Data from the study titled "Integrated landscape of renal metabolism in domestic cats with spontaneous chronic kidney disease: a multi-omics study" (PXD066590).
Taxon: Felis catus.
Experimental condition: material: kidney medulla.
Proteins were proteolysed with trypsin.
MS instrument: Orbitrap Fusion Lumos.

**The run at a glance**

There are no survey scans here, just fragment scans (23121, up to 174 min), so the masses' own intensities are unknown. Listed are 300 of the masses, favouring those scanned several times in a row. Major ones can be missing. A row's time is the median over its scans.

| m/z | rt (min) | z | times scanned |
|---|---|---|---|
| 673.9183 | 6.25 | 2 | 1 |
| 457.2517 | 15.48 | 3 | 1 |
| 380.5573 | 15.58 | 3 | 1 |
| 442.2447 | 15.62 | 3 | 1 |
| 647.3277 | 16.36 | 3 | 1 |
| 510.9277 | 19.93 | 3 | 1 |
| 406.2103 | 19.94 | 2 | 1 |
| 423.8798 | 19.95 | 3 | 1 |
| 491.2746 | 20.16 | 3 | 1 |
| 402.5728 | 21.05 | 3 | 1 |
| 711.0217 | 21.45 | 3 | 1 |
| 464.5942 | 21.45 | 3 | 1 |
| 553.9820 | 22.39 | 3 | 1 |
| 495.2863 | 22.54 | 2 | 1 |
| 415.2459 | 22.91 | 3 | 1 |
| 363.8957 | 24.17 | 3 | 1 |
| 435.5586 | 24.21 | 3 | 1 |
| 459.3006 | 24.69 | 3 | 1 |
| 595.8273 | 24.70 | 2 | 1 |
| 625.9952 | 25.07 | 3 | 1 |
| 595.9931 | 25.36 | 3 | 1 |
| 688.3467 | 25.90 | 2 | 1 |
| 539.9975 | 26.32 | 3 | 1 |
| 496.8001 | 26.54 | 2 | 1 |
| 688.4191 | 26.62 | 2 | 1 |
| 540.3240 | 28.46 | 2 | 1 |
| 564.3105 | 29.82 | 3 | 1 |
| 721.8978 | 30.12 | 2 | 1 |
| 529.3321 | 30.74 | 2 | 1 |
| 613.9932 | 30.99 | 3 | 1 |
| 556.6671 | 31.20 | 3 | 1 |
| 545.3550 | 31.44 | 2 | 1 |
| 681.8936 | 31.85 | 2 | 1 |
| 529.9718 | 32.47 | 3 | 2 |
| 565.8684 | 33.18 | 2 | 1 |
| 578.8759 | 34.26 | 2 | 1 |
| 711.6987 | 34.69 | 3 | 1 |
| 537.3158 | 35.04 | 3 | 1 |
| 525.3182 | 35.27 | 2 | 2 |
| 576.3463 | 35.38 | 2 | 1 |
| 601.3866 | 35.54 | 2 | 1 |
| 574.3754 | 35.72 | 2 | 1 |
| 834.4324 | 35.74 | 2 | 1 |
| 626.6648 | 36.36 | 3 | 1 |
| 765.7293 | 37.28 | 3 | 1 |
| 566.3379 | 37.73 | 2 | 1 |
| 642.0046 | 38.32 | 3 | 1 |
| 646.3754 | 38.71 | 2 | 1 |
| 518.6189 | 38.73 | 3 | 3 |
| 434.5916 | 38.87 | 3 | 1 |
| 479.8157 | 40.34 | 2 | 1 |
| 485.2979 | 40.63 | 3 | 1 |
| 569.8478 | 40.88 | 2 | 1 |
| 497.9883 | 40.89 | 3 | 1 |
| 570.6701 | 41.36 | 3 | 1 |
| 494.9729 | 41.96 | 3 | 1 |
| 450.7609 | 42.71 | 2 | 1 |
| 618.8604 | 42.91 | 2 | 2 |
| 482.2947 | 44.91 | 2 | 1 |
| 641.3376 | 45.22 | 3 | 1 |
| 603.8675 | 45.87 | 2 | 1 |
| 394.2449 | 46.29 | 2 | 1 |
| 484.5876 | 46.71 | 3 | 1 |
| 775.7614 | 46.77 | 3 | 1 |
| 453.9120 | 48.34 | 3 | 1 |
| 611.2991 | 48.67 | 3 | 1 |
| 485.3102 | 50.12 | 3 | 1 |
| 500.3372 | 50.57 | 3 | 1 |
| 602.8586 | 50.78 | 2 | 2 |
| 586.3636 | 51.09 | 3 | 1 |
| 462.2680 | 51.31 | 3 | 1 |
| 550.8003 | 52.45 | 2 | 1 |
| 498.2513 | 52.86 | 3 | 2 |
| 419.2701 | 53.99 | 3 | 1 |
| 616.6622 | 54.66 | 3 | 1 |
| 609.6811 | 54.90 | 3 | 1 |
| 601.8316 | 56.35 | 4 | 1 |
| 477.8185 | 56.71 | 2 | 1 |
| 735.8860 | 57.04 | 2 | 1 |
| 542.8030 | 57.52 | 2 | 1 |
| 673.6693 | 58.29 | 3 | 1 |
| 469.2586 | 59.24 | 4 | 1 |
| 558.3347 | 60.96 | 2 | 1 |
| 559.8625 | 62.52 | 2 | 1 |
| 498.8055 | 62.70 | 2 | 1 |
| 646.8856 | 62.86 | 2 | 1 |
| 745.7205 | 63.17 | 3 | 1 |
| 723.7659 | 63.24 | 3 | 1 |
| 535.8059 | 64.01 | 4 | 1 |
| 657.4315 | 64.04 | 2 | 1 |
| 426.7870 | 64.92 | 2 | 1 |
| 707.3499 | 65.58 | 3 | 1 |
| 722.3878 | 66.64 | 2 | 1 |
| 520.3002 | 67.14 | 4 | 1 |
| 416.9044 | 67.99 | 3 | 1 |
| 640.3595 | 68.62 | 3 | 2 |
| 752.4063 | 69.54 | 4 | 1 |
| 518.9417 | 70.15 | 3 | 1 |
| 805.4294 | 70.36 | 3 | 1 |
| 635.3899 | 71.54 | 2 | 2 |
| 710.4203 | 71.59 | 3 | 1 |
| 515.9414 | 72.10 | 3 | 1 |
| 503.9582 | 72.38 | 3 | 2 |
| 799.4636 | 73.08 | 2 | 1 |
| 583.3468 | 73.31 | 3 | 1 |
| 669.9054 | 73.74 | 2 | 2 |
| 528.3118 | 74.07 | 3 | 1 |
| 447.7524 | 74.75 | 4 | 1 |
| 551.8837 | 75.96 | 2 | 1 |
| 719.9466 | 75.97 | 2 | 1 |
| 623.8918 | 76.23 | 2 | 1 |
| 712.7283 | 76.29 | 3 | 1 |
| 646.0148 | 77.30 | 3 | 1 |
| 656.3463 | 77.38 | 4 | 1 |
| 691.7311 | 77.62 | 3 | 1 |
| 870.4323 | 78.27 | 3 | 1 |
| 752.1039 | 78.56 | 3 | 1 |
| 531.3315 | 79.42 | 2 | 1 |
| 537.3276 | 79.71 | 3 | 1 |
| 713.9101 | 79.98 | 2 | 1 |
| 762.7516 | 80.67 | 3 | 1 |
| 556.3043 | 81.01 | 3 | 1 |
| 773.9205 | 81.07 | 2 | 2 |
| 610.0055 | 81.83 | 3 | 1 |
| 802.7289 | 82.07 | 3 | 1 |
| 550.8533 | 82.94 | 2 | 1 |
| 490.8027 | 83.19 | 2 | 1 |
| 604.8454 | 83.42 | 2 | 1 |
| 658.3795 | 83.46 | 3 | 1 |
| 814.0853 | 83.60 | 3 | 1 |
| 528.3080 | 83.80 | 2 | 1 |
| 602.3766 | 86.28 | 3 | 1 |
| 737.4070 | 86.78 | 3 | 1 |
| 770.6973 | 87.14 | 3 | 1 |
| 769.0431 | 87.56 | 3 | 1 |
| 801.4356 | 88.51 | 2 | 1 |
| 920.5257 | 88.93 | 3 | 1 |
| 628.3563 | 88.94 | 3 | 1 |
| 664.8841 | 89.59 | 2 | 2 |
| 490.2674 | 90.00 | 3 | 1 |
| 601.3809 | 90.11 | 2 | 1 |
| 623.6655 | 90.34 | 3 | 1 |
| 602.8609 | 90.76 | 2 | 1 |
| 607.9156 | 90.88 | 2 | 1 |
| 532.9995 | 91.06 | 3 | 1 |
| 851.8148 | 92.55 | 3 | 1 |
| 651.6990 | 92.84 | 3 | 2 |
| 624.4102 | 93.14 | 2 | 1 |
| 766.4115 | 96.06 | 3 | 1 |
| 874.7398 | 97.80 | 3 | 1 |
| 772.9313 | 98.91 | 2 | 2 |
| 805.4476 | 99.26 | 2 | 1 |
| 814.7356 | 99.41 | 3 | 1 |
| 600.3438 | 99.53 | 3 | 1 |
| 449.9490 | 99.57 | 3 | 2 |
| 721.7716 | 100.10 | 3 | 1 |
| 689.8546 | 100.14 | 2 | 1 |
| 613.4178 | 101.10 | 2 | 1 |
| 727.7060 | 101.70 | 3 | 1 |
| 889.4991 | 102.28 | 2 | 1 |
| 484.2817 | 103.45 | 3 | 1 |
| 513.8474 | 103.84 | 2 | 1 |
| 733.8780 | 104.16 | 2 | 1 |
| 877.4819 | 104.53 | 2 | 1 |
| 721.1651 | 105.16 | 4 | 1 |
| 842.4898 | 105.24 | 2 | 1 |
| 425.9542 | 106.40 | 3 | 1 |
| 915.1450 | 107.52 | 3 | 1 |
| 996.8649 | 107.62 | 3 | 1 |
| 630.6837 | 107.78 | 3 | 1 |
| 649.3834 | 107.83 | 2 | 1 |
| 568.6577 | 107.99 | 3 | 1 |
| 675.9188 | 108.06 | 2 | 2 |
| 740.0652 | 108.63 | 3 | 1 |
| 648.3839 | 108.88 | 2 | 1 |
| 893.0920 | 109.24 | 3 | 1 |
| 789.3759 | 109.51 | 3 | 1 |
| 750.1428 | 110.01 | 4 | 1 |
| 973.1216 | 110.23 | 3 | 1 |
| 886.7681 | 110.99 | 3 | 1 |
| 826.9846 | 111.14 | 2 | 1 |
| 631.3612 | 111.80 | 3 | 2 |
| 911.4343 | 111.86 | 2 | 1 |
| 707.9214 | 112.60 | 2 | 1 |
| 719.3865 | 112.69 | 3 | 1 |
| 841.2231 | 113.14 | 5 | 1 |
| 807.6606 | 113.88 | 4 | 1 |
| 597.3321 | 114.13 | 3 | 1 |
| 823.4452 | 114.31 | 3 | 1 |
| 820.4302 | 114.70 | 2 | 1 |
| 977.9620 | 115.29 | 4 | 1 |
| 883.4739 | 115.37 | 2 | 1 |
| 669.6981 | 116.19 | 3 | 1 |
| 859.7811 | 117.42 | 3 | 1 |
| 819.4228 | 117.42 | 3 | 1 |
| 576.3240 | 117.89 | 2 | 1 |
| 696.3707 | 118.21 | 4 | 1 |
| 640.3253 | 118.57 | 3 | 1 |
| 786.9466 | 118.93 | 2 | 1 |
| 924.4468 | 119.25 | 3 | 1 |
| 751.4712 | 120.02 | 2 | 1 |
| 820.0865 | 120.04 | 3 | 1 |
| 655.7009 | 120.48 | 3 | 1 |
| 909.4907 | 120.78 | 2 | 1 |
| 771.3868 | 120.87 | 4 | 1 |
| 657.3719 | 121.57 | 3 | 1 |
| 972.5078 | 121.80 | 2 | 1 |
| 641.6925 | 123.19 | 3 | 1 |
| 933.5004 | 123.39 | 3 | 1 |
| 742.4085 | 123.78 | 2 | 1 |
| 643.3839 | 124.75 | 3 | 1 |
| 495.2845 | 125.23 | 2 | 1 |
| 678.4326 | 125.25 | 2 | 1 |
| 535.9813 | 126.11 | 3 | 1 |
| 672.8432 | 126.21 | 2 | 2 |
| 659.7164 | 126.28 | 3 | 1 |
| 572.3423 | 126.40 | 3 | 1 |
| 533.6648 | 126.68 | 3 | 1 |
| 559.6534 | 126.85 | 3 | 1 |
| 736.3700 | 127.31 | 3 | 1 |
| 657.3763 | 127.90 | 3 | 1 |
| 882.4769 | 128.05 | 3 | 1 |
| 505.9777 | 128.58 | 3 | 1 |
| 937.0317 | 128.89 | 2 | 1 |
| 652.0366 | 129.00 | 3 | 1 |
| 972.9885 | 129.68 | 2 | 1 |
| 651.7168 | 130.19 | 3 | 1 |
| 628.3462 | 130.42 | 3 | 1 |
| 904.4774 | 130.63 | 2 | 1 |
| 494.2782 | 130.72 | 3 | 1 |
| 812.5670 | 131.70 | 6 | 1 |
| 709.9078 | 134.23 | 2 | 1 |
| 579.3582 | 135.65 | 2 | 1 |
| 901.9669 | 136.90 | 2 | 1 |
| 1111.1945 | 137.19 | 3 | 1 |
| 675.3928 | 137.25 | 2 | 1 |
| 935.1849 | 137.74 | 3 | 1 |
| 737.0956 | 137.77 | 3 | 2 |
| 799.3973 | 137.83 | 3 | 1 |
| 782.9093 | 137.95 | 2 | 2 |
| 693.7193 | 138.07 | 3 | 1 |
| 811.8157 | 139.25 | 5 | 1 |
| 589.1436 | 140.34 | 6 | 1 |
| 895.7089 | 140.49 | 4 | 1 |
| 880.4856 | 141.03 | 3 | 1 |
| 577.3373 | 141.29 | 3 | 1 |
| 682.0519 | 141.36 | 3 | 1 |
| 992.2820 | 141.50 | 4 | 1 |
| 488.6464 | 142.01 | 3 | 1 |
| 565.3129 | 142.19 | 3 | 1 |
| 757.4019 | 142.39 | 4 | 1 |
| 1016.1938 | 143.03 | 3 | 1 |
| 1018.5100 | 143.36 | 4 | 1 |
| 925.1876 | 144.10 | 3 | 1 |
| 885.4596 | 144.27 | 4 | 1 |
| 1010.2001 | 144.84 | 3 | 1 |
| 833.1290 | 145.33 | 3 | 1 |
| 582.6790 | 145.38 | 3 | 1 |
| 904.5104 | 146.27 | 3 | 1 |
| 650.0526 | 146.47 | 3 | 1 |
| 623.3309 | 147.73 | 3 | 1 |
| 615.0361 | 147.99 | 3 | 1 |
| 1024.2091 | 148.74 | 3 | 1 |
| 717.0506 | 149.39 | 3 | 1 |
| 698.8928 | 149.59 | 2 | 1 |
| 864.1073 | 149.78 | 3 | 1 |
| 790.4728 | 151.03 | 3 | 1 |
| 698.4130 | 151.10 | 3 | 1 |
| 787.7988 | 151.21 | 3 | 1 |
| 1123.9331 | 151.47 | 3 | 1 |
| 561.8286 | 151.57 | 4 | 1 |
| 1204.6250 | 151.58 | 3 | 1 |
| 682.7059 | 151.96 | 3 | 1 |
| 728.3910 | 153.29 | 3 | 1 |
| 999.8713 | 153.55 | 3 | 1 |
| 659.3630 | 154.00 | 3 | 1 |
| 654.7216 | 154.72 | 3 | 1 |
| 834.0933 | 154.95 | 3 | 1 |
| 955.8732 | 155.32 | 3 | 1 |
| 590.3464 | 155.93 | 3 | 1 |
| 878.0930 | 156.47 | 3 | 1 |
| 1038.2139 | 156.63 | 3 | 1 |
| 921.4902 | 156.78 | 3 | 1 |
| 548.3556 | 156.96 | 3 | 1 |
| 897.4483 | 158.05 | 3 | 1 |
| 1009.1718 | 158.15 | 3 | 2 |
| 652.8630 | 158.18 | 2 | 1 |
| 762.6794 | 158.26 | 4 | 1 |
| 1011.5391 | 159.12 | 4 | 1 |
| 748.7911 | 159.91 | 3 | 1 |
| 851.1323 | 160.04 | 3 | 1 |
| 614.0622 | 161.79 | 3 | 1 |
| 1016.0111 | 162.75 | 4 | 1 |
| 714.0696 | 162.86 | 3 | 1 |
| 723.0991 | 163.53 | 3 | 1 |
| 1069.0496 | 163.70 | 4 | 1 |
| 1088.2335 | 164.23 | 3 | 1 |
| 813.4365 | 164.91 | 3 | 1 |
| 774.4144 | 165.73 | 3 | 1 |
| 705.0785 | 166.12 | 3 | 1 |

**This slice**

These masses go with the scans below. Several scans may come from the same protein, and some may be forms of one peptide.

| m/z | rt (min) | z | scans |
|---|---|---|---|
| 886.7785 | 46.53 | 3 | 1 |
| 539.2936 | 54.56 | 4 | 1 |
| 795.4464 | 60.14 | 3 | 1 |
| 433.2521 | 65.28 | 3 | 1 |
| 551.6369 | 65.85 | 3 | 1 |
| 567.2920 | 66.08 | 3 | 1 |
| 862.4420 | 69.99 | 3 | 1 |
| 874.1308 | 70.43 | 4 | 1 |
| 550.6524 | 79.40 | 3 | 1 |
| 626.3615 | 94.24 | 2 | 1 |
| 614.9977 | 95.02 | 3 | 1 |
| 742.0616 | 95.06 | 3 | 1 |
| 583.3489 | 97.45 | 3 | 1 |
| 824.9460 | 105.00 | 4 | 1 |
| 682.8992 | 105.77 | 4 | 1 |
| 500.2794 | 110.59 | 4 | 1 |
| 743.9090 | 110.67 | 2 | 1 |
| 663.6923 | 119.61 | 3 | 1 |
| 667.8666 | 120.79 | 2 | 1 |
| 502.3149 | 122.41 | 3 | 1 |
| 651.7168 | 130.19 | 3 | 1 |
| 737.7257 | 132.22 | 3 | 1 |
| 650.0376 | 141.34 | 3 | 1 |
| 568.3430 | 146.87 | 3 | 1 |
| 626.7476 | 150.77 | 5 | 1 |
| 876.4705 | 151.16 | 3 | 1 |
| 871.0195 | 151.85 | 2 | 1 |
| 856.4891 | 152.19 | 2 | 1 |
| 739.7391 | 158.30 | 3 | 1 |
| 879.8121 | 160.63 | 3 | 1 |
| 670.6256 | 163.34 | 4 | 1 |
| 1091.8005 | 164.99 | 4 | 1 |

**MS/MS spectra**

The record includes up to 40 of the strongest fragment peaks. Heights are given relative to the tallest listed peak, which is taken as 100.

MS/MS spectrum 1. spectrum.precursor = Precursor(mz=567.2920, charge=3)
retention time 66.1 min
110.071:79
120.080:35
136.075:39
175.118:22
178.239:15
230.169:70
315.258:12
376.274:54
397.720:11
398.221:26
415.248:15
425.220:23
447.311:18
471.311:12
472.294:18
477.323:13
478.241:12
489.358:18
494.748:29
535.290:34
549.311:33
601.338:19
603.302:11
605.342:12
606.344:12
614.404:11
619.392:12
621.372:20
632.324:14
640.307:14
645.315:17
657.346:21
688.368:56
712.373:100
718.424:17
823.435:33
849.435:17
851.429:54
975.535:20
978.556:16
Matches:
1. (tmt)-LEESYHYQVFR [confident, 99%]
Protein: Spectrin alpha, erythrocytic 1 (SPTA1, A0ABI7X200)
Fragment assignments:
* 110.071 = imm(H)
* 120.080 = imm(F)
* 136.075 = imm(Y)
* 175.118 = y1
* 230.169 = whole tag
* 315.258 = a1
* 425.220 = y6^2
* 472.294 = b2
* 494.748 = b6^2
* 549.311 = y4
* 601.338 = b3
* 640.307 = b8^2
* 688.368 = b4
* 712.373 = y5
* 823.435 = a5
* 849.435 = y6
* 851.429 = b5

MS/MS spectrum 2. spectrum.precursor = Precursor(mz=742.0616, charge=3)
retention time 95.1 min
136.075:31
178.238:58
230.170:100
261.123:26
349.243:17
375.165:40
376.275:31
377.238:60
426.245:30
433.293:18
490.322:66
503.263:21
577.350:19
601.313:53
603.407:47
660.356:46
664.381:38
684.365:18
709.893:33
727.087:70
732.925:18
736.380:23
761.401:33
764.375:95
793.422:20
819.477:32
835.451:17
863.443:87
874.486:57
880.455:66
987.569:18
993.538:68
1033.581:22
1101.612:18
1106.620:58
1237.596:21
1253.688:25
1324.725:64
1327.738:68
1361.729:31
Matches:
1. (tmt)-GQEGYVPYNILTPHPGPR [confident, 99%]
Protein: SH3 domain-containing protein (EPS8L1, A0ABI8ARU6)
Fragment assignments:
* 136.075 = imm(Y)
* 230.170 = whole tag
* 375.165 = internal PYN
* 426.245 = y4
* 601.313 = b4
* 660.356 = y6
* 736.380 = p-NH3^3
* 761.401 = y7
* 764.375 = b5
* 835.451 = a6
* 863.443 = b6
* 874.486 = y8
* 987.569 = y9
* 1101.612 = y10
* 1237.596 = b9
* 1361.729 = y12
Likely co-fragmented peptide: (tmt)-FLLSESGSGK(tmt) [z=2] - y1 376.275, y2 433.293, b2 490.322, y4 577.350, b3 603.407, y5 664.381, y6 793.422, b5 819.477, y7 880.455, y8 993.538, y9 1106.620

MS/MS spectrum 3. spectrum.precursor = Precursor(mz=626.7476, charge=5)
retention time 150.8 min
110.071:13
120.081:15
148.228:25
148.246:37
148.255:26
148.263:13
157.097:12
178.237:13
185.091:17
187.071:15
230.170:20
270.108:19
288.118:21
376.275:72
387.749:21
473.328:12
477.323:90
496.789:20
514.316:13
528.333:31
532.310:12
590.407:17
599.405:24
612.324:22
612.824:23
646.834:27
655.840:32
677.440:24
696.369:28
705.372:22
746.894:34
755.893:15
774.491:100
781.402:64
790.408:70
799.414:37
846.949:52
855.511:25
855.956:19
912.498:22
Matches:
1. (tmt)-GLQVVEHAC(cam)SVTSLLLGETMPSITK(tmt) with an M+1 precursor [confident, 99%]
Protein: methylmalonate-semialdehyde dehydrogenase (CoA acylating) (ALDH6A1, A0ABI8AAA9)
Fragment assignments:
* 110.071 = imm(H)
* 157.097 = internal PS-CO
* 185.091 = internal PS
* 187.071 = internal GE
* 230.170 = whole tag
* 270.108 = internal GET-H2O
* 288.118 = internal GET
* 376.275 = y1
* 387.749 = y5^2
* 477.323 = y2
* 496.789 = b7^2
* 528.333 = b3
* 532.310 = b8^2
* 590.407 = y3
* 612.324 = b9^2
* 612.824 = b9^2 iso1
* 646.834 = b10-H2O^2
* 655.840 = b10^2
* 677.440 = y4
* 696.369 = b11-H2O^2
* 705.372 = b11^2
* 746.894 = b12-H2O^2
* 755.893 = b12^2
* 774.491 = y5
* 790.408 = b13-H2O^2
* 799.414 = b13^2
* 846.949 = b14-H2O^2
* 855.511 = b6
* 855.956 = b14^2
* 912.498 = b15^2

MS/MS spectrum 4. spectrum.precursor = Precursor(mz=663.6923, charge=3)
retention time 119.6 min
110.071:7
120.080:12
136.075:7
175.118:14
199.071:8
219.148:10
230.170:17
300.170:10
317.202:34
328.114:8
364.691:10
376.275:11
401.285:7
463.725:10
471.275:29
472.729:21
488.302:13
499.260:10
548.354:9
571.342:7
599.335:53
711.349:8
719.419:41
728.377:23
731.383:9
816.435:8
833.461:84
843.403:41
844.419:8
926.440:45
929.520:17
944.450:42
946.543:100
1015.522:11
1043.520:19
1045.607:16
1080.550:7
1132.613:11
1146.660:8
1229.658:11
Matches:
1. (tmt)-SPGQEDTVLNGNFIIR [confident, 99%]
Protein: Inter-alpha-trypsin inhibitor heavy chain 4 (ITIH4, A0ABI7XZM6)
Fragment assignments:
* 120.080 = imm(F)
* 175.118 = y1
* 230.170 = whole tag
* 317.202 = b1
* 401.285 = y3
* 471.275 = b3
* 548.354 = y4
* 571.342 = a4
* 599.335 = b4
* 711.349 = b5-NH3
* 719.419 = y6
* 728.377 = b5
* 816.435 = y7-NH3
* 833.461 = y7
* 843.403 = b6
* 926.440 = b7-H2O
* 929.520 = y8-NH3
* 944.450 = b7
* 946.543 = y8
* 1015.522 = a8
* 1043.520 = b8
* 1045.607 = y9
* 1146.660 = y10

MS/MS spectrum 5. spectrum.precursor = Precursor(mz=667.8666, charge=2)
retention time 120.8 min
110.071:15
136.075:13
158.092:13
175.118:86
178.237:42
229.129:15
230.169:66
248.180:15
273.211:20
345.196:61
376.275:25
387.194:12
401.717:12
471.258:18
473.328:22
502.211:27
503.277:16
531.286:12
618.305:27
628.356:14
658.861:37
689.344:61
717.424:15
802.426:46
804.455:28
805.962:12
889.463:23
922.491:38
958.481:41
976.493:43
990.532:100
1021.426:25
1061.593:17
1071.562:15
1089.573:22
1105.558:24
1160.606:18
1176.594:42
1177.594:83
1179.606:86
Matches:
1. (tmt)-DWSALSSLAR [confident, 99%]
Protein: Ladinin 1 (LAD1, A0ABI7W7V4)
Fragment assignments:
* 158.092 = y1-NH3
* 175.118 = y1
* 229.129 = y2-NH3
* 230.169 = whole tag
* 345.196 = b1
* 503.277 = a2
* 618.305 = b3
* 658.861 = p-H2O^2
* 689.344 = b4
* 717.424 = y7
* 802.426 = b5
* 804.455 = y8
* 889.463 = b6
* 958.481 = b7-H2O
* 976.493 = b7
* 990.532 = y9
* 1071.562 = b8-H2O
* 1089.573 = b8
* 1160.606 = b9

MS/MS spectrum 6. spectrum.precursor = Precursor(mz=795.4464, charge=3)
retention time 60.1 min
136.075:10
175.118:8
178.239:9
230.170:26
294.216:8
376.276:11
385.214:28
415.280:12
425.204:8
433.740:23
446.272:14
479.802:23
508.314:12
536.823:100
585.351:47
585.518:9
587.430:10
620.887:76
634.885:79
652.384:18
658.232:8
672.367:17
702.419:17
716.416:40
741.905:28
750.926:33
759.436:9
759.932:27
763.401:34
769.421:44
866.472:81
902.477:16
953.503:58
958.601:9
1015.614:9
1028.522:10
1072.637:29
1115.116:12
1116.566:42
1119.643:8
Matches:
1. (tmt)-K(tmt)LEEGGPVYSPPPEATVR [confident, 99%]
Protein: Mitochondrial proton/calcium exchanger protein (LETM1, A0ABI7YK53)
Fragment assignments:
* 136.075 = imm(Y)
* 175.118 = y1
* 230.170 = whole tag
* 294.216 = b1^2
* 385.214 = y7^2
* 415.280 = b3^2
* 433.740 = y8^2
* 446.272 = y4
* 479.802 = b4^2
* 508.314 = b5^2
* 536.823 = b6^2
* 585.351 = b7^2
* 587.430 = b1
* 634.885 = b8^2
* 672.367 = y6
* 716.416 = b9^2
* 750.926 = b10-H2O^2
* 759.932 = b10^2
* 769.421 = y7
* 866.472 = y8
* 953.503 = y9
* 958.601 = b4
* 1015.614 = b5
* 1072.637 = b6
* 1116.566 = y10

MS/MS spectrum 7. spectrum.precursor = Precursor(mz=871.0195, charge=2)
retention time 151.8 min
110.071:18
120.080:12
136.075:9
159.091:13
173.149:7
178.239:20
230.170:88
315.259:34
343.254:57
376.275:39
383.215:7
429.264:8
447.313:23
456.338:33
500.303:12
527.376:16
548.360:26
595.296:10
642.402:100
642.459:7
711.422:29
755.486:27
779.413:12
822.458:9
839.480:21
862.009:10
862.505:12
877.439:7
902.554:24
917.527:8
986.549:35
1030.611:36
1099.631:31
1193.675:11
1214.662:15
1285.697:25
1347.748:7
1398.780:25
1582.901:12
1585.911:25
Matches:
1. (tmt)-IIADIFQYTAK(tmt) [confident, 99%]
Protein: Methylmalonyl-CoA mutase, mitochondrial (MMUT, A0ABI7YG47)
Fragment assignments:
* 120.080 = imm(F)
* 136.075 = imm(Y)
* 230.170 = whole tag
* 315.259 = a1
* 343.254 = b1
* 376.275 = y1
* 447.313 = y2
* 456.338 = b2
* 527.376 = b3
* 548.360 = y3
* 642.402 = b4
* 711.422 = y4
* 755.486 = b5
* 822.458 = y5-NH3
* 839.480 = y5
* 862.009 = p-H2O^2
* 862.505 = p-NH3^2
* 902.554 = b6
* 986.549 = y6
* 1030.611 = b7
* 1099.631 = y7
* 1193.675 = b8
* 1214.662 = y8
* 1285.697 = y9
* 1347.748 = b10-H2O
* 1398.780 = y10

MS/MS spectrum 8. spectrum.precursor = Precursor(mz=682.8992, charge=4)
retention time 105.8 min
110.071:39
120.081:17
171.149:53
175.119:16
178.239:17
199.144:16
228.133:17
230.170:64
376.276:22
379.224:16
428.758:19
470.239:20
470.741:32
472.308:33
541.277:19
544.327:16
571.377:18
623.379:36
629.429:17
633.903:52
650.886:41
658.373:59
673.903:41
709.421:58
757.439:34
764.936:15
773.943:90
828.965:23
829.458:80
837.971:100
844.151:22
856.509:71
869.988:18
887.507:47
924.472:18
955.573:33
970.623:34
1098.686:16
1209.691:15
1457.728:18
Matches:
1. VVNK(tmt)ADVVQEATFQVELPK(tmt)R [confident, 99%]
Protein: Inter-alpha-trypsin inhibitor heavy chain 4 (ITIH4, A0ABI7XZM6)
Fragment assignments:
* 120.081 = imm(F)
* 171.149 = a2
* 175.119 = y1
* 199.144 = b2
* 228.133 = internal VQ
* 230.170 = whole tag
* 428.758 = b6^2
* 472.308 = internal NK(tmt)
* 544.327 = internal K(tmt)AD
* 571.377 = internal VNK(tmt)
* 623.379 = y8^2
* 629.429 = y3
* 658.373 = internal NK(tmt)AD
* 673.903 = y9^2
* 709.421 = y10^2
* 764.936 = y11-H2O^2
* 773.943 = y11^2
* 828.965 = y12-H2O^2
* 829.458 = y12-NH3^2
* 837.971 = y12^2
* 844.151 = y18^3
* 856.509 = b6
* 887.507 = y13^2
* 955.573 = b7
* 970.623 = y6
* 1098.686 = y7

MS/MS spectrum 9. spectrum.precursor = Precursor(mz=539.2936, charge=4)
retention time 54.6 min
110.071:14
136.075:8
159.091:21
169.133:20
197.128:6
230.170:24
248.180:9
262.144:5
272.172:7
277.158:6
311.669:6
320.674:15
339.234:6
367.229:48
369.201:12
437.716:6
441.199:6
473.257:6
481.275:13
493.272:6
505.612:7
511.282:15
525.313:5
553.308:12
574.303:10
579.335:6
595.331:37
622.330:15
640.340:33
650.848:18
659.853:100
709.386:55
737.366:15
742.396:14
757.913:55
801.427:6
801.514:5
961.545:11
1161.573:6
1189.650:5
Matches:
1. (tmt)-HWSPVEDIC(cam)TAK(tmt)PR [confident, 99%]
Protein: Serpin family C member 1 (SERPINC1, A0ABI7WBH0)
Fragment assignments:
* 110.071 = imm(H)
* 159.091 = imm(W)
* 169.133 = internal PV-CO
* 197.128 = internal PV
* 230.170 = whole tag
* 272.172 = y2
* 277.158 = b2^2
* 311.669 = b3-H2O^2
* 320.674 = b3^2
* 339.234 = a1
* 367.229 = b1
* 369.201 = b4^2
* 441.199 = internal PVED
* 473.257 = y10^3
* 481.275 = y6^2
* 505.612 = y11^3
* 525.313 = a2
* 553.308 = b2
* 595.331 = y8^2
* 622.330 = b3-H2O
* 640.340 = b3
* 650.848 = y9-H2O^2
* 659.853 = y9^2
* 709.386 = y10^2
* 757.913 = y11^2
* 801.427 = y12^2
* 801.514 = y5
* 961.545 = y6
* 1189.650 = y8

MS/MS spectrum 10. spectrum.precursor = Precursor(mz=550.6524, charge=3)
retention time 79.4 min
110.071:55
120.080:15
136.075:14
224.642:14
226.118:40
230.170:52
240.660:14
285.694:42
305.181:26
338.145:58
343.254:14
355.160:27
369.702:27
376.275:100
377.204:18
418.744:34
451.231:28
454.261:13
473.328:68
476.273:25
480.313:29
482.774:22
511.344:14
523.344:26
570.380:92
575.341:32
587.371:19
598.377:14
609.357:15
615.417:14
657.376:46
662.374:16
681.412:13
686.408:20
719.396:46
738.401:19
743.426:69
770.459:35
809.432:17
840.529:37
Matches:
1. (tmt)-ELGQLHGYFK(tmt) [confident, 98%]
Protein: Multimerin 2 (MMRN2, A0ABI7WMI4)
Fragment assignments:
* 110.071 = imm(H)
* 120.080 = imm(F)
* 136.075 = imm(Y)
* 230.170 = whole tag
* 376.275 = y1
* 454.261 = b6^2
* 482.774 = b7^2
* 523.344 = y2
* 657.376 = b4
* 686.408 = y3
* 743.426 = y4
* 770.459 = b5

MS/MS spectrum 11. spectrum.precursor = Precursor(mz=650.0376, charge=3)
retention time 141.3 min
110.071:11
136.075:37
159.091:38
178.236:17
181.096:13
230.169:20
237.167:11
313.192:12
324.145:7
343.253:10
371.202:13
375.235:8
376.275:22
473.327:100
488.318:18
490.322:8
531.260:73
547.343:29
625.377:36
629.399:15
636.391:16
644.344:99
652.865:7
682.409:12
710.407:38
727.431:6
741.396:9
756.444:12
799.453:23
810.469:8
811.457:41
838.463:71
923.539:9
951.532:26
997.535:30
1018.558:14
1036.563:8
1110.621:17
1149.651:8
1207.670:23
Matches:
1. (tmt)-LFGYQPTIYYPK(tmt) [confident, 99%]
Protein: NAD(P)H-hydrate epimerase (NAXE, A0ABI7X5R1)
Fragment assignments:
* 136.075 = imm(Y)
* 230.169 = whole tag
* 237.167 = y2^2
* 343.253 = b1
* 376.275 = y1
* 473.327 = y2
* 490.322 = b2
* 547.343 = b3
* 636.391 = y3
* 682.409 = a4
* 710.407 = b4
* 799.453 = y4
* 810.469 = a5
* 838.463 = b5
* 1018.558 = b7-H2O
* 1036.563 = b7
* 1149.651 = b8

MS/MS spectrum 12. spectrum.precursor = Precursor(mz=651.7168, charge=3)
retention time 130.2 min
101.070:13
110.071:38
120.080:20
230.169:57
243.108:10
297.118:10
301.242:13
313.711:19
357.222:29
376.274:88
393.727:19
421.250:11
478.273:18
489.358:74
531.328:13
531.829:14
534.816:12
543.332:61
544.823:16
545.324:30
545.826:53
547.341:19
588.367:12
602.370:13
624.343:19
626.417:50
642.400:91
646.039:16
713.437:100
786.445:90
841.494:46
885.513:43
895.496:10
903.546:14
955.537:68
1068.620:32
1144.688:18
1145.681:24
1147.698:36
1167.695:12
Matches:
1. (tmt)-VVDVAQNLVC(cam)HLK(tmt) [confident, 99%]
Protein: Interferon-induced GTP-binding protein Mx1 (MX1, A0ABI7XYM1)
Fragment assignments:
* 101.070 = imm(Q)
* 110.071 = imm(H)
* 230.169 = whole tag
* 243.108 = internal QN
* 301.242 = a1
* 313.711 = y3^2
* 376.274 = y1
* 393.727 = y4^2
* 489.358 = y2
* 543.332 = b3
* 626.417 = y3
* 642.400 = b4
* 646.039 = p-NH3^3
* 713.437 = b5
* 786.445 = y4
* 841.494 = b6
* 885.513 = y5
* 955.537 = b7
* 1068.620 = b8
* 1167.695 = b9

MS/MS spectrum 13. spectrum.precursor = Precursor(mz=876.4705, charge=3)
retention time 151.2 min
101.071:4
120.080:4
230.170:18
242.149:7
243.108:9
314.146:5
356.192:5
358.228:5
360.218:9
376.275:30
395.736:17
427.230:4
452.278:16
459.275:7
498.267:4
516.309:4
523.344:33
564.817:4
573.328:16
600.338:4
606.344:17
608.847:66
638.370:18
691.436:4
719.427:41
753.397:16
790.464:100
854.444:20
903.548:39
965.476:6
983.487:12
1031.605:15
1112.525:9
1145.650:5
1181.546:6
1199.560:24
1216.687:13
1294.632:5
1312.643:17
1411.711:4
Matches:
1. (tmt)-QTFLALQNAVLSEETDDFK(tmt) [confident, 99%]
Protein: Secreted phosphoprotein 1 (SPP1, A0ABI7YLQ3)
Fragment assignments:
* 101.071 = imm(Q)
* 120.080 = imm(F)
* 230.170 = whole tag
* 242.149 = internal LQ
* 243.108 = internal QN
* 314.146 = internal QNA
* 356.192 = internal LQN
* 358.228 = b1
* 376.275 = y1
* 427.230 = internal ALQN
* 459.275 = b2
* 523.344 = y2
* 606.344 = b3
* 638.370 = y3
* 691.436 = a4
* 719.427 = b4
* 753.397 = y4
* 790.464 = b5
* 854.444 = y5
* 903.548 = b6
* 965.476 = y6-H2O
* 983.487 = y6
* 1031.605 = b7
* 1112.525 = y7
* 1145.650 = b8
* 1181.546 = y8-H2O
* 1199.560 = y8
* 1216.687 = b9
* 1294.632 = y9-H2O
* 1312.643 = y9
* 1411.711 = y10

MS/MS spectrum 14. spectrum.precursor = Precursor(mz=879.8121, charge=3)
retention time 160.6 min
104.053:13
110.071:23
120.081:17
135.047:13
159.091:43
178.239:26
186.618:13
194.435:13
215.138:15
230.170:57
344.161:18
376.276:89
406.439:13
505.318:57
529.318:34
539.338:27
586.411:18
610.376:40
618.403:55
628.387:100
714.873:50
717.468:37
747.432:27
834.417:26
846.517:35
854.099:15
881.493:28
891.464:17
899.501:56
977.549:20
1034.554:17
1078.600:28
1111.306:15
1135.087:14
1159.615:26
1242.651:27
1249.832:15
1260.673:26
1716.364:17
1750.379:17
Matches:
1. (tmt)-ALDVPSSPYTWLTMEVLEK(tmt) [confident, 99%]
Protein: Spectrin alpha, erythrocytic 1 (SPTA1, A0ABI7X200)
Fragment assignments:
* 104.053 = imm(M)
* 159.091 = imm(W)
* 215.138 = internal LT
* 230.170 = whole tag
* 376.276 = y1
* 505.318 = y2
* 529.318 = b3
* 610.376 = b4-H2O
* 618.403 = y3
* 628.387 = b4
* 717.468 = y4
* 846.517 = y5
* 881.493 = b7-H2O
* 899.501 = b7
* 977.549 = y6
* 1078.600 = y7
* 1159.615 = b9
* 1242.651 = b10-H2O
* 1260.673 = b10

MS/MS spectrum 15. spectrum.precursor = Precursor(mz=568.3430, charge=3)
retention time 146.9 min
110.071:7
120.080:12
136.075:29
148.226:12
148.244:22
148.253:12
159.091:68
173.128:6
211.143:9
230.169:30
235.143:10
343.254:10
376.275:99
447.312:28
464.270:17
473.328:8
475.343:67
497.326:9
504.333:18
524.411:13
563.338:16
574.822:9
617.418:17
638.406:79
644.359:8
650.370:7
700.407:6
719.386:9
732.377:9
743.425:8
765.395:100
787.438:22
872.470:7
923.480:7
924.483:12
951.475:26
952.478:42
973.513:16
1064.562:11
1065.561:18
Matches:
1. (tmt)-LLEDSWLLQK(tmt) [confident, 99%]
Protein: Spectrin alpha, erythrocytic 1 (SPTA1, A0ABI7X200)
Fragment assignments:
* 159.091 = imm(W)
* 230.169 = whole tag
* 343.254 = b1
* 376.275 = y1
* 504.333 = y2
* 617.418 = y3
* 700.407 = b4
* 787.438 = b5
* 973.513 = b6

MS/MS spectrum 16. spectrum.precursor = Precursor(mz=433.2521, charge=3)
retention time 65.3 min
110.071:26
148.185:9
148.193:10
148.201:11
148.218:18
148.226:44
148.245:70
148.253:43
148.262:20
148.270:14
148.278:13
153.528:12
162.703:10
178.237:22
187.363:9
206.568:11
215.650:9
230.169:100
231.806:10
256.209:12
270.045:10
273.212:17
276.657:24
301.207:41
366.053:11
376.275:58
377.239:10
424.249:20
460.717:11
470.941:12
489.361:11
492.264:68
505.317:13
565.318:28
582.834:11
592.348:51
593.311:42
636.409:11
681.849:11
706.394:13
Matches:
1. (tmt)-FDTISEK(tmt) [confident, 99%]
Protein: Serpin family C member 1 (SERPINC1, A0ABI7WBH0)
Fragment assignments:
* 230.169 = whole tag
* 376.275 = y1
* 377.239 = b1
* 492.264 = b2
* 505.317 = y2
* 565.318 = a3
* 592.348 = y3
* 593.311 = b3
* 706.394 = b4

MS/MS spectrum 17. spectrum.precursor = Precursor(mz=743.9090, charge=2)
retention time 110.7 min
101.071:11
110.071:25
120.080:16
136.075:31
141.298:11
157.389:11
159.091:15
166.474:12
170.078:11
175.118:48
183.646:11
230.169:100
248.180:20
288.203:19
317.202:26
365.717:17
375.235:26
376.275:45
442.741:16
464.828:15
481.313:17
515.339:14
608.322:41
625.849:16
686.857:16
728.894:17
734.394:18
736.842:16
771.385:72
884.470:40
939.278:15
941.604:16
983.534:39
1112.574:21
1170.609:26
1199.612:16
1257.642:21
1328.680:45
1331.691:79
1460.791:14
Matches:
1. (tmt)-SYQYLVESIR [confident, 99%]
Protein: 2-methoxy-6-polyprenyl-1,4-benzoquinol methylase, mitochondrial (COQ5, A0ABI8A2C8)
Fragment assignments:
* 101.071 = imm(Q)
* 136.075 = imm(Y)
* 175.118 = y1
* 230.169 = whole tag
* 288.203 = y2
* 317.202 = b1
* 375.235 = y3
* 608.322 = b3
* 771.385 = b4
* 884.470 = b5
* 983.534 = b6
* 1112.574 = b7
* 1170.609 = y9
* 1199.612 = b8

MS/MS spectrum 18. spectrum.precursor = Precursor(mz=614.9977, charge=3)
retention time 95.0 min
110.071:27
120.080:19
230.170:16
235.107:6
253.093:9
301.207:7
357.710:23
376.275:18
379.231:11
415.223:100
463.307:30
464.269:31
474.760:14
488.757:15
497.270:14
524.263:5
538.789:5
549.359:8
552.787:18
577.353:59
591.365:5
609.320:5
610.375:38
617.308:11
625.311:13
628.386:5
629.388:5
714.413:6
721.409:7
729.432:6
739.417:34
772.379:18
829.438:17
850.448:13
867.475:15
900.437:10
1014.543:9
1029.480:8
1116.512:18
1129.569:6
Matches:
1. (tmt)-AYIHDFQEFSK(tmt) [confident, 99%]
Protein: Olfactomedin-like domain-containing protein (OLFML1, A0ABI7ZG61)
Fragment assignments:
* 110.071 = imm(H)
* 120.080 = imm(F)
* 230.170 = whole tag
* 235.107 = internal FS
* 253.093 = internal HD
* 301.207 = b1
* 357.710 = b4^2
* 376.275 = y1
* 415.223 = b5^2
* 463.307 = y2
* 464.269 = b2
* 488.757 = b6^2
* 549.359 = a3
* 552.787 = b7^2
* 577.353 = b3
* 609.320 = p-NH3^3
* 610.375 = y3
* 617.308 = b8^2
* 625.311 = y8-NH3^2
* 714.413 = b4
* 721.409 = y4-H2O
* 739.417 = y4
* 829.438 = b5
* 850.448 = y5-NH3
* 867.475 = y5
* 1014.543 = y6
* 1129.569 = y7

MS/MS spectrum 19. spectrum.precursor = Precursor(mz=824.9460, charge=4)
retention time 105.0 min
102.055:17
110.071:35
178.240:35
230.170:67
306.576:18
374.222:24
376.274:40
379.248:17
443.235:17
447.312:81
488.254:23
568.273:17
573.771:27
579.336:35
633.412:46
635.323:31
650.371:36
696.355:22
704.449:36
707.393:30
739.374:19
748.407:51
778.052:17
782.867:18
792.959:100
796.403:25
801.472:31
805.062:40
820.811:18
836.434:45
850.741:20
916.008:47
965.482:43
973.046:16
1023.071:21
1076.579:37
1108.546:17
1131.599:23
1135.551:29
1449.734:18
Matches:
1. (tmt)-SVYAGEETSVTLNDLK(tmt)PATDYHAK(tmt) [confident, 99%]
Protein: Fibronectin type-III domain-containing protein (FNDC3A, A0ABI7Z4H6)
Fragment assignments:
* 102.055 = imm(E)
* 110.071 = imm(H)
* 230.170 = whole tag
* 374.222 = y4^2
* 376.274 = y1
* 447.312 = y2
* 579.336 = b3
* 650.371 = b4
* 707.393 = b5
* 792.959 = y10-NH3^2
* 801.472 = y10^2
* 836.434 = b6
* 916.008 = y12^2
* 965.482 = b7
* 1023.071 = y14^2
* 1131.599 = y8
* 1135.551 = b9-H2O

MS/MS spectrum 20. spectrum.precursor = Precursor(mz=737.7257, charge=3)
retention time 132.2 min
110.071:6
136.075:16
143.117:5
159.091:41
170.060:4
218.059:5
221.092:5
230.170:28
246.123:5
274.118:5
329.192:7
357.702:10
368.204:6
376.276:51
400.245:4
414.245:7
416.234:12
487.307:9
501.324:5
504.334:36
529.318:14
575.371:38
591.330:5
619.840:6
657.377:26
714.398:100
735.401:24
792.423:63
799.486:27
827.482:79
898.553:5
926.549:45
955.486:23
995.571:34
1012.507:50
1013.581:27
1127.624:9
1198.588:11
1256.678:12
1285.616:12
Matches:
1. (tmt)-GELQGIVSWGYGC(cam)AQK(tmt) [confident, 99%]
Protein: trypsin (A0ABI7Z847)
Fragment assignments:
* 136.075 = imm(Y)
* 159.091 = imm(W)
* 218.059 = internal GC(cam)
* 221.092 = internal GY
* 230.170 = whole tag
* 246.123 = internal SW-CO
* 274.118 = internal SW
* 368.204 = y4^2
* 376.276 = y1
* 416.234 = b2
* 487.307 = y2-NH3
* 501.324 = a3
* 504.334 = y2
* 529.318 = b3
* 575.371 = y3
* 657.377 = b4
* 714.398 = b5
* 735.401 = y4
* 792.423 = y5
* 799.486 = a6
* 827.482 = b6
* 898.553 = a7
* 926.549 = b7
* 955.486 = y6
* 995.571 = b8-H2O
* 1012.507 = y7
* 1013.581 = b8
* 1198.588 = y8
* 1256.678 = b10
* 1285.616 = y9

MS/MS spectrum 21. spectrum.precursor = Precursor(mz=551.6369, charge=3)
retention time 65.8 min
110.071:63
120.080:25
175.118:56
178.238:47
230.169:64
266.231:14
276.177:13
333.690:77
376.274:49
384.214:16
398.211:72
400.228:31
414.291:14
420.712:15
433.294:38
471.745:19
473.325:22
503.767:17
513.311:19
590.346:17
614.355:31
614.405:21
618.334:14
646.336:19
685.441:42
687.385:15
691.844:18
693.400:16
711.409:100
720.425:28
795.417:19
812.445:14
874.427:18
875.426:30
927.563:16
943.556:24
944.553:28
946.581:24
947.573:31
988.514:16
Matches:
1. (tmt)-LAHDEFPTLPQR [confident, 99%]
Protein: Spectrin alpha, erythrocytic 1 (SPTA1, A0ABI7X200)
Fragment assignments:
* 110.071 = imm(H)
* 120.080 = imm(F)
* 175.118 = y1
* 230.169 = whole tag
* 276.177 = b3^2
* 333.690 = b4^2
* 398.211 = b5^2
* 400.228 = y3
* 414.291 = b2
* 471.745 = b6^2
* 513.311 = y4
* 614.355 = y5
* 618.334 = b9-H2O^2
* 693.400 = y6-H2O
* 711.409 = y6
* 795.417 = b5

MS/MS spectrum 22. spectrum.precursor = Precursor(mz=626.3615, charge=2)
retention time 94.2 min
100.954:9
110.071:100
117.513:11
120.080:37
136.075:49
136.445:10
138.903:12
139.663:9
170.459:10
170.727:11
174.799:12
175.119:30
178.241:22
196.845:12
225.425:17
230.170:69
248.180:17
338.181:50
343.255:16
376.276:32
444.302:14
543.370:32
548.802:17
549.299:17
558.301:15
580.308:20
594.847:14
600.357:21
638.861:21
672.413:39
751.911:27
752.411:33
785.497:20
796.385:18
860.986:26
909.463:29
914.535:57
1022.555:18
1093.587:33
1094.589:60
Matches: no confident match

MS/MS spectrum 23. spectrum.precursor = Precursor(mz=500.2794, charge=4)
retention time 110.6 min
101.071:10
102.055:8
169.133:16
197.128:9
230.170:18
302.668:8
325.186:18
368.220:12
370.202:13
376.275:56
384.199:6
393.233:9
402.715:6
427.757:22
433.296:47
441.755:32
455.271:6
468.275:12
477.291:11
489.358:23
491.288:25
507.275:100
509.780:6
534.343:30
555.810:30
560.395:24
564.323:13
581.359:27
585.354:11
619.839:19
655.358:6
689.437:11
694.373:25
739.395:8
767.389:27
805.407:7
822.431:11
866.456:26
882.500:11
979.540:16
Matches:
1. (tmt)-YNPYVLPVQC(cam)TGK(tmt) with an M+1 precursor [confident, 99%]
Protein: Sodium/potassium-transporting ATPase subunit beta (ATP1B1, A0ABI7W9M3)
Fragment assignments:
* 101.071 = imm(Q)
* 169.133 = internal PV-CO
* 197.128 = internal PV
* 230.170 = whole tag
* 325.186 = internal PVQ
* 376.275 = y1
* 393.233 = b1
* 402.715 = y5-H2O^2
* 433.296 = y2
* 507.275 = b2
* 509.780 = y7^2
* 534.343 = y3
* 694.373 = y4
* 739.395 = a4
* 767.389 = b4
* 805.407 = y5-NH3
* 822.431 = y5
* 866.456 = b5
* 979.540 = b6

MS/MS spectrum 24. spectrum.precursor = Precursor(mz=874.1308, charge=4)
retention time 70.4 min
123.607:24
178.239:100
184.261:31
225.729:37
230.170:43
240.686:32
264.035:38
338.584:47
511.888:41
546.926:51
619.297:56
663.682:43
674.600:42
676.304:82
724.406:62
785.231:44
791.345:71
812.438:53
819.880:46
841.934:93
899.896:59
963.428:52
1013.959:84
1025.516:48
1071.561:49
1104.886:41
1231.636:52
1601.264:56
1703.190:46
Matches:
1. (tmt)-C(cam)NHGFILSHNNDC(cam)IDVDEC(cam)ATGN(deam)GNLC(cam)R with an M+1 precursor [doubtful, 25%]
Protein: Fibrillin 1 (FBN1, A0ABI7XLN5), if the peptide is right
Fragment assignments:
* 230.170 = whole tag
* 546.926 = b12^3
* 619.297 = y5
* 676.304 = b15^3
* 791.345 = y7
* 819.880 = b12^2
* 899.896 = b13^2
* 963.428 = y9
* 1013.959 = b15^2
* 1071.561 = b7

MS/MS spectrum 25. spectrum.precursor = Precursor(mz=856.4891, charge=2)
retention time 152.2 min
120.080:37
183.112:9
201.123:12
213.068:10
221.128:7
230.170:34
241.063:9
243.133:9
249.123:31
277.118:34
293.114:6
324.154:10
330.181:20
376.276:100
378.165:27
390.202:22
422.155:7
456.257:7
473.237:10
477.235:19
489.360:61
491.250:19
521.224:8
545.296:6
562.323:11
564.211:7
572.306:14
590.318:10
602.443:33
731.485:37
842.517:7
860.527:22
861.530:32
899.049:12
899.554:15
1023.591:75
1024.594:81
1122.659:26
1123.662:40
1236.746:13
Matches:
1. VTFELVYEELLK(tmt) [confident, 99%]
Protein: Inter-alpha-trypsin inhibitor heavy chain 4 (ITIH4, A0ABI7XZM6)
Fragment assignments:
* 120.080 = imm(F)
* 183.112 = b2-H2O
* 201.123 = b2
* 221.128 = internal TF-CO
* 230.170 = whole tag
* 243.133 = internal EL
* 249.123 = internal TF
* 277.118 = internal FE
* 293.114 = internal YE
* 330.181 = b3-H2O
* 376.276 = y1
* 378.165 = internal TFE
* 390.202 = internal FEL
* 422.155 = internal YEE
* 477.235 = b4
* 489.360 = y2
* 491.250 = internal TFEL
* 521.224 = internal VYEE
* 562.323 = a5
* 572.306 = b5-H2O
* 590.318 = b5
* 602.443 = y3
* 731.485 = y4
* 842.517 = y5-H2O
* 860.527 = y5
* 1023.591 = y6
* 1024.594 = y6 iso1
* 1122.659 = y7

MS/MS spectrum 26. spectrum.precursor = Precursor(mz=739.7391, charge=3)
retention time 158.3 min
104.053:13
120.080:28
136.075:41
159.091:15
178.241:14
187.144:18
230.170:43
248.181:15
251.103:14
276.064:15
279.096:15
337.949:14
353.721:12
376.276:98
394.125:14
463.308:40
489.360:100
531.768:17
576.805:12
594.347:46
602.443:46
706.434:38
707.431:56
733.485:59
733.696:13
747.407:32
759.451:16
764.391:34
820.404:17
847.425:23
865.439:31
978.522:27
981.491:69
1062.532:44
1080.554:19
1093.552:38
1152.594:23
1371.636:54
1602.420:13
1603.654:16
Matches:
1. (tmt)-FNSWTLDYDIMLIK(tmt) [confident, 99%]
Protein: trypsin (A0ABI7Z847)
Fragment assignments:
* 104.053 = imm(M)
* 120.080 = imm(F)
* 136.075 = imm(Y)
* 159.091 = imm(W)
* 230.170 = whole tag
* 251.103 = internal DY-CO
* 279.096 = internal DY
* 376.276 = y1
* 394.125 = internal DYD
* 489.360 = y2
* 602.443 = y3
* 733.485 = y4
* 764.391 = b4
* 847.425 = b5-H2O
* 865.439 = b5
* 978.522 = b6
* 1093.552 = b7
* 1371.636 = b9

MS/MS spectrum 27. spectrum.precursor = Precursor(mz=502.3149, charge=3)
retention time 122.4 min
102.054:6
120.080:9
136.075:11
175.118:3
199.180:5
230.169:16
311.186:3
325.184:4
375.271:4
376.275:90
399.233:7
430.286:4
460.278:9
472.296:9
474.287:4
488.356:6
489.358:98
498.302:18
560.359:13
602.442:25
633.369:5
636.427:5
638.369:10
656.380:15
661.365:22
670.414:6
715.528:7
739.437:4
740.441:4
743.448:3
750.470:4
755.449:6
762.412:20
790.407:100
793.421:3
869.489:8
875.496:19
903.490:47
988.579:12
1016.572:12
Matches:
1. RLEVYELLLK(tmt) [confident, 99%]
Protein: Inter-alpha-trypsin inhibitor heavy chain 4 (ITIH4, A0ABI7XZM6)
Fragment assignments:
* 102.054 = imm(E)
* 136.075 = imm(Y)
* 230.169 = whole tag
* 376.275 = y1
* 399.233 = b3
* 489.358 = y2
* 498.302 = b4
* 602.442 = y3
* 633.369 = a5
* 661.365 = b5
* 715.528 = y4
* 762.412 = a6
* 790.407 = b6
* 875.496 = a7
* 903.490 = b7
* 988.579 = a8
* 1016.572 = b8

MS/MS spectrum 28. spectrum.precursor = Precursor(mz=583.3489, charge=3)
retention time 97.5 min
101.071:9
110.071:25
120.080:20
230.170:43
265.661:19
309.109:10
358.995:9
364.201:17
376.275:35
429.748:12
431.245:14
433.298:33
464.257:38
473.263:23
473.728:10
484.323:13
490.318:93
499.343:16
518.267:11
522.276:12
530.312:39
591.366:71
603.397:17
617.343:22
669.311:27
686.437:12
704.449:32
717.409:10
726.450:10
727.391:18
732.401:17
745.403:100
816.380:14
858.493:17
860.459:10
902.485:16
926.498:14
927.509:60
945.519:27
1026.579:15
Matches:
1. (tmt)-NSVSQISVLTGGK(tmt) [confident, 99%]
Protein: Actin-related protein 2/3 complex subunit (ARPC1B, A0ABI7WC40)
Fragment assignments:
* 101.071 = imm(Q)
* 230.170 = whole tag
* 376.275 = y1
* 431.245 = b2
* 433.298 = y2
* 490.318 = y3
* 530.312 = b3
* 591.366 = y4
* 617.343 = b4
* 686.437 = y5-H2O
* 704.449 = y5
* 717.409 = a5
* 727.391 = b5-H2O
* 745.403 = b5
* 858.493 = b6
* 927.509 = b7-H2O
* 945.519 = b7
* 1026.579 = b8-H2O

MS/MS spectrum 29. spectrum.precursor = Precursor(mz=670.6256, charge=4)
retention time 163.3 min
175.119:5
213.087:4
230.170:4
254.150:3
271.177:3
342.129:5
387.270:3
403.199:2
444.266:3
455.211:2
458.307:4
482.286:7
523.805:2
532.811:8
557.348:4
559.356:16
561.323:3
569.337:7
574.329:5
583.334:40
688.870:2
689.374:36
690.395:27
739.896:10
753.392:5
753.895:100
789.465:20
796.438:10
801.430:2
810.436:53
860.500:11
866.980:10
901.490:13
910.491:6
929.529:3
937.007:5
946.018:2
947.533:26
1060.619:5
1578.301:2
Matches:
1. (tmt)-GGFK(tmt)DTTPDELLSAVMTAVLR [confident, 99%]
Protein: Acetyl-CoA acyltransferase 1 (ACAA1, A0ABI7WP67)
Fragment assignments:
* 175.119 = y1
* 213.087 = internal PD
* 230.170 = whole tag
* 271.177 = y2-NH3
* 342.129 = internal PDE
* 387.270 = y3
* 403.199 = internal AVMT
* 455.211 = internal PDEL
* 458.307 = y4
* 482.286 = b5^2
* 523.805 = b6-H2O^2
* 532.811 = b6^2
* 559.356 = y5
* 574.329 = b7-H2O^2
* 583.334 = b7^2
* 689.374 = b9^2
* 690.395 = y6
* 753.895 = b10^2
* 789.465 = y7
* 801.430 = b11-H2O^2
* 810.436 = b11^2
* 860.500 = y8
* 866.980 = b12^2
* 901.490 = b13-H2O^2
* 910.491 = b13^2
* 929.529 = y9-H2O
* 937.007 = b14-H2O^2
* 946.018 = b14^2
* 947.533 = y9
* 1060.619 = y10

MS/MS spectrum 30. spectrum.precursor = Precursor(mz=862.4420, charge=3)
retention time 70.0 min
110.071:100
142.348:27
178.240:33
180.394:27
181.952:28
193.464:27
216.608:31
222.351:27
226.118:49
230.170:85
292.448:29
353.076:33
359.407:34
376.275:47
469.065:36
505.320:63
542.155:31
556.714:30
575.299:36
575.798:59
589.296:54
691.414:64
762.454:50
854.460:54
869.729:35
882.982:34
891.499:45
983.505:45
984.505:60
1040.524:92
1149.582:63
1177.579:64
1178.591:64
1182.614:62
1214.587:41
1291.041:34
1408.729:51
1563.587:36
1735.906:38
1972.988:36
Matches:
1. (tmt)-LAYGGYEGHPQGYAEASVEK(tmt) with an M+1 precursor [confident, 99%]
Protein: Tensin 2 (TNS2, A0ABI8AMF4)
Fragment assignments:
* 110.071 = imm(H)
* 230.170 = whole tag
* 376.275 = y1
* 505.320 = y2
* 589.296 = b9^2
* 691.414 = y4
* 762.454 = y5
* 854.460 = b6
* 891.499 = y6
* 983.505 = b7
* 984.505 = b7 iso1
* 1040.524 = b8
* 1149.582 = a9
* 1177.579 = b9
* 1178.591 = b9 iso1
* 1182.614 = y9

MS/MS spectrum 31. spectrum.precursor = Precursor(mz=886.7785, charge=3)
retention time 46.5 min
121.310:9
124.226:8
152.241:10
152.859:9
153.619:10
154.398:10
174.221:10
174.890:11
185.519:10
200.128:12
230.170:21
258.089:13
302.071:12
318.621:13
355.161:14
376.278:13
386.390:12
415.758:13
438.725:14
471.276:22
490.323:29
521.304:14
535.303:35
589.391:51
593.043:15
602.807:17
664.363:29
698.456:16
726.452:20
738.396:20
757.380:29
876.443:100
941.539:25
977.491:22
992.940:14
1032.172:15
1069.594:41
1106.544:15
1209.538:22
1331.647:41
Matches:
1. (tmt)-FLVHSQQPC(cam)PQETPDC(cam)QK(tmt) with an M+1 precursor [confident, 99%]
Protein: Multimerin 2 (MMRN2, A0ABI7WMI4)
Fragment assignments:
* 230.170 = whole tag
* 258.089 = internal PC(cam)
* 355.161 = internal PQE
* 376.278 = y1
* 438.725 = y5^2
* 471.276 = b6^2
* 490.323 = b2
* 535.303 = b7^2
* 589.391 = b3
* 664.363 = y3
* 698.456 = a4
* 726.452 = b4
* 876.443 = y5
* 941.539 = b6
* 977.491 = y6
* 1069.594 = b7
* 1106.544 = y7
* 1331.647 = y9

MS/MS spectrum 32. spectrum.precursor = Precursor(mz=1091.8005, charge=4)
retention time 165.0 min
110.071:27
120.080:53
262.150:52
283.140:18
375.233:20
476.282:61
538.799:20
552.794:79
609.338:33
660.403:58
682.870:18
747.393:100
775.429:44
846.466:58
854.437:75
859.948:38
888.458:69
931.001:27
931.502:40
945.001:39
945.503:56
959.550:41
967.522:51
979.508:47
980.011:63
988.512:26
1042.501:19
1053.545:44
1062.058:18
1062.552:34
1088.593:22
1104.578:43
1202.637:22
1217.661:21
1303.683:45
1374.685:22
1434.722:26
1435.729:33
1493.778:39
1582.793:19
Matches:
1. (tmt)-HLQMDIHIFEPQGISFLETESTFMTNELADALTISR [confident, 99%]
Protein: Inter-alpha-trypsin inhibitor heavy chain 4 (ITIH4, A0ABI7XZM6)
Fragment assignments:
* 110.071 = imm(H)
* 120.080 = imm(F)
* 262.150 = y2
* 283.140 = internal PQG
* 375.233 = y3
* 476.282 = y4
* 552.794 = b7^2
* 609.338 = b8^2
* 660.403 = y6
* 682.870 = b9^2
* 747.393 = b10^2
* 775.429 = y7
* 846.466 = y8
* 854.437 = b5
* 859.948 = b12^2
* 888.458 = b13^2
* 945.001 = b14^2
* 945.503 = b14^2 iso1
* 959.550 = y9
* 967.522 = b6
* 979.508 = b15-H2O^2
* 980.011 = b15-NH3^2
* 988.512 = b15^2
* 1053.545 = b16-NH3^2
* 1062.058 = b16^2
* 1062.552 = b16^2 iso1
* 1088.593 = y10
* 1104.578 = b7
* 1202.637 = y11
* 1217.661 = b8
* 1303.683 = y12
* 1434.722 = y13
* 1435.729 = y13 iso1
* 1493.778 = b10

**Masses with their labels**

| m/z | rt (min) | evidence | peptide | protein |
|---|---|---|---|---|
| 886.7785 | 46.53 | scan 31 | (tmt)-FLVHSQQPC(cam)PQETPDC(cam)QK(tmt) with an M+1 precursor | MMRN2 |
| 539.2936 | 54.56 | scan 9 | (tmt)-HWSPVEDIC(cam)TAK(tmt)PR | SERPINC1 |
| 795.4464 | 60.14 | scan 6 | (tmt)-K(tmt)LEEGGPVYSPPPEATVR | LETM1 |
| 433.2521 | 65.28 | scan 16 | (tmt)-FDTISEK(tmt) | SERPINC1 |
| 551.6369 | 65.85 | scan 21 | (tmt)-LAHDEFPTLPQR | SPTA1 |
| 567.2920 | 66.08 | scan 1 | (tmt)-LEESYHYQVFR | SPTA1 |
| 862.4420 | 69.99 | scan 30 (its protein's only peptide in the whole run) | (tmt)-LAYGGYEGHPQGYAEASVEK(tmt) with an M+1 precursor | TNS2 (rests on one peptide) |
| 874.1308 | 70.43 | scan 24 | (tmt)-C(cam)NHGFILSHNNDC(cam)IDVDEC(cam)ATGN(deam)GNLC(cam)R with an M+1 precursor (only a guess) | FBN1, if the peptide is right |
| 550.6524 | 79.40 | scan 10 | (tmt)-ELGQLHGYFK(tmt) | MMRN2 |
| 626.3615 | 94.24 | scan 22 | unlabelled | - |
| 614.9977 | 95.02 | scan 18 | (tmt)-AYIHDFQEFSK(tmt) | OLFML1 |
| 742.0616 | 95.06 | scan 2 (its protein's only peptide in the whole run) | (tmt)-GQEGYVPYNILTPHPGPR | EPS8L1 (rests on one peptide) |
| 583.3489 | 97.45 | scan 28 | (tmt)-NSVSQISVLTGGK(tmt) | ARPC1B |
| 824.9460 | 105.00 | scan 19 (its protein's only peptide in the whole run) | (tmt)-SVYAGEETSVTLNDLK(tmt)PATDYHAK(tmt) | FNDC3A (rests on one peptide) |
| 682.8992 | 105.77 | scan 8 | VVNK(tmt)ADVVQEATFQVELPK(tmt)R | ITIH4 |
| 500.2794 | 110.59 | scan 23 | (tmt)-YNPYVLPVQC(cam)TGK(tmt) with an M+1 precursor | ATP1B1 |
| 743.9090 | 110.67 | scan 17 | (tmt)-SYQYLVESIR | COQ5 |
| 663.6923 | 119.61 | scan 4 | (tmt)-SPGQEDTVLNGNFIIR | ITIH4 |
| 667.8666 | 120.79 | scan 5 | (tmt)-DWSALSSLAR | LAD1 |
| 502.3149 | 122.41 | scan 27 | RLEVYELLLK(tmt) | ITIH4 |
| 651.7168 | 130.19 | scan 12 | (tmt)-VVDVAQNLVC(cam)HLK(tmt) | MX1 |
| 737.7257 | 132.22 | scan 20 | (tmt)-GELQGIVSWGYGC(cam)AQK(tmt) | trypsin (A0ABI7Z847) |
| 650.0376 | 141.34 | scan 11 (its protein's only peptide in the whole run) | (tmt)-LFGYQPTIYYPK(tmt) | NAXE (rests on one peptide) |
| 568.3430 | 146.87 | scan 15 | (tmt)-LLEDSWLLQK(tmt) | SPTA1 |
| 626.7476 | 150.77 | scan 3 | (tmt)-GLQVVEHAC(cam)SVTSLLLGETMPSITK(tmt) with an M+1 precursor | ALDH6A1 |
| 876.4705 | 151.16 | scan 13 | (tmt)-QTFLALQNAVLSEETDDFK(tmt) | SPP1 |
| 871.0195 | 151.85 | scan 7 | (tmt)-IIADIFQYTAK(tmt) | MMUT |
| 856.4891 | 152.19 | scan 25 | VTFELVYEELLK(tmt) | ITIH4 |
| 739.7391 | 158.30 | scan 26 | (tmt)-FNSWTLDYDIMLIK(tmt) | trypsin (A0ABI7Z847) |
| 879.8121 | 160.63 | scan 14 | (tmt)-ALDVPSSPYTWLTMEVLEK(tmt) | SPTA1 |
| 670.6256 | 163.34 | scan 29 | (tmt)-GGFK(tmt)DTTPDELLSAVMTAVLR | ACAA1 |
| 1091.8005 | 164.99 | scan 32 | (tmt)-HLQMDIHIFEPQGISFLETESTFMTNELADALTISR | ITIH4 |

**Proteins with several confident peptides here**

- Scans 1, 14, 15 and 21: 4 peptides of Spectrin alpha, erythrocytic 1 (SPTA1, A0ABI7X200). These scans cover residues 40-50, 568-577, 1053-1064 and 2128-2146 of its 2436 residues.
- Scans 4, 8, 25, 27 and 32: 5 peptides of Inter-alpha-trypsin inhibitor heavy chain 4 (ITIH4, A0ABI7XZM6). These scans cover residues 112-131, 195-206, 208-217, 226-261 and 279-294 of its 988 residues.
- Scans 9 and 16: 2 peptides of Serpin family C member 1 (SERPINC1, A0ABI7WBH0). These scans cover residues 32-45 and 140-146 of its 449 residues.
- Scans 10 and 31: 2 peptides of Multimerin 2 (MMRN2, A0ABI7WMI4). These scans cover residues 77-94 and 573-582 of its 921 residues.
- Scans 20 and 26: 2 peptides of trypsin (A0ABI7Z847). These scans cover residues 138-151 and 247-262 of its 286 residues.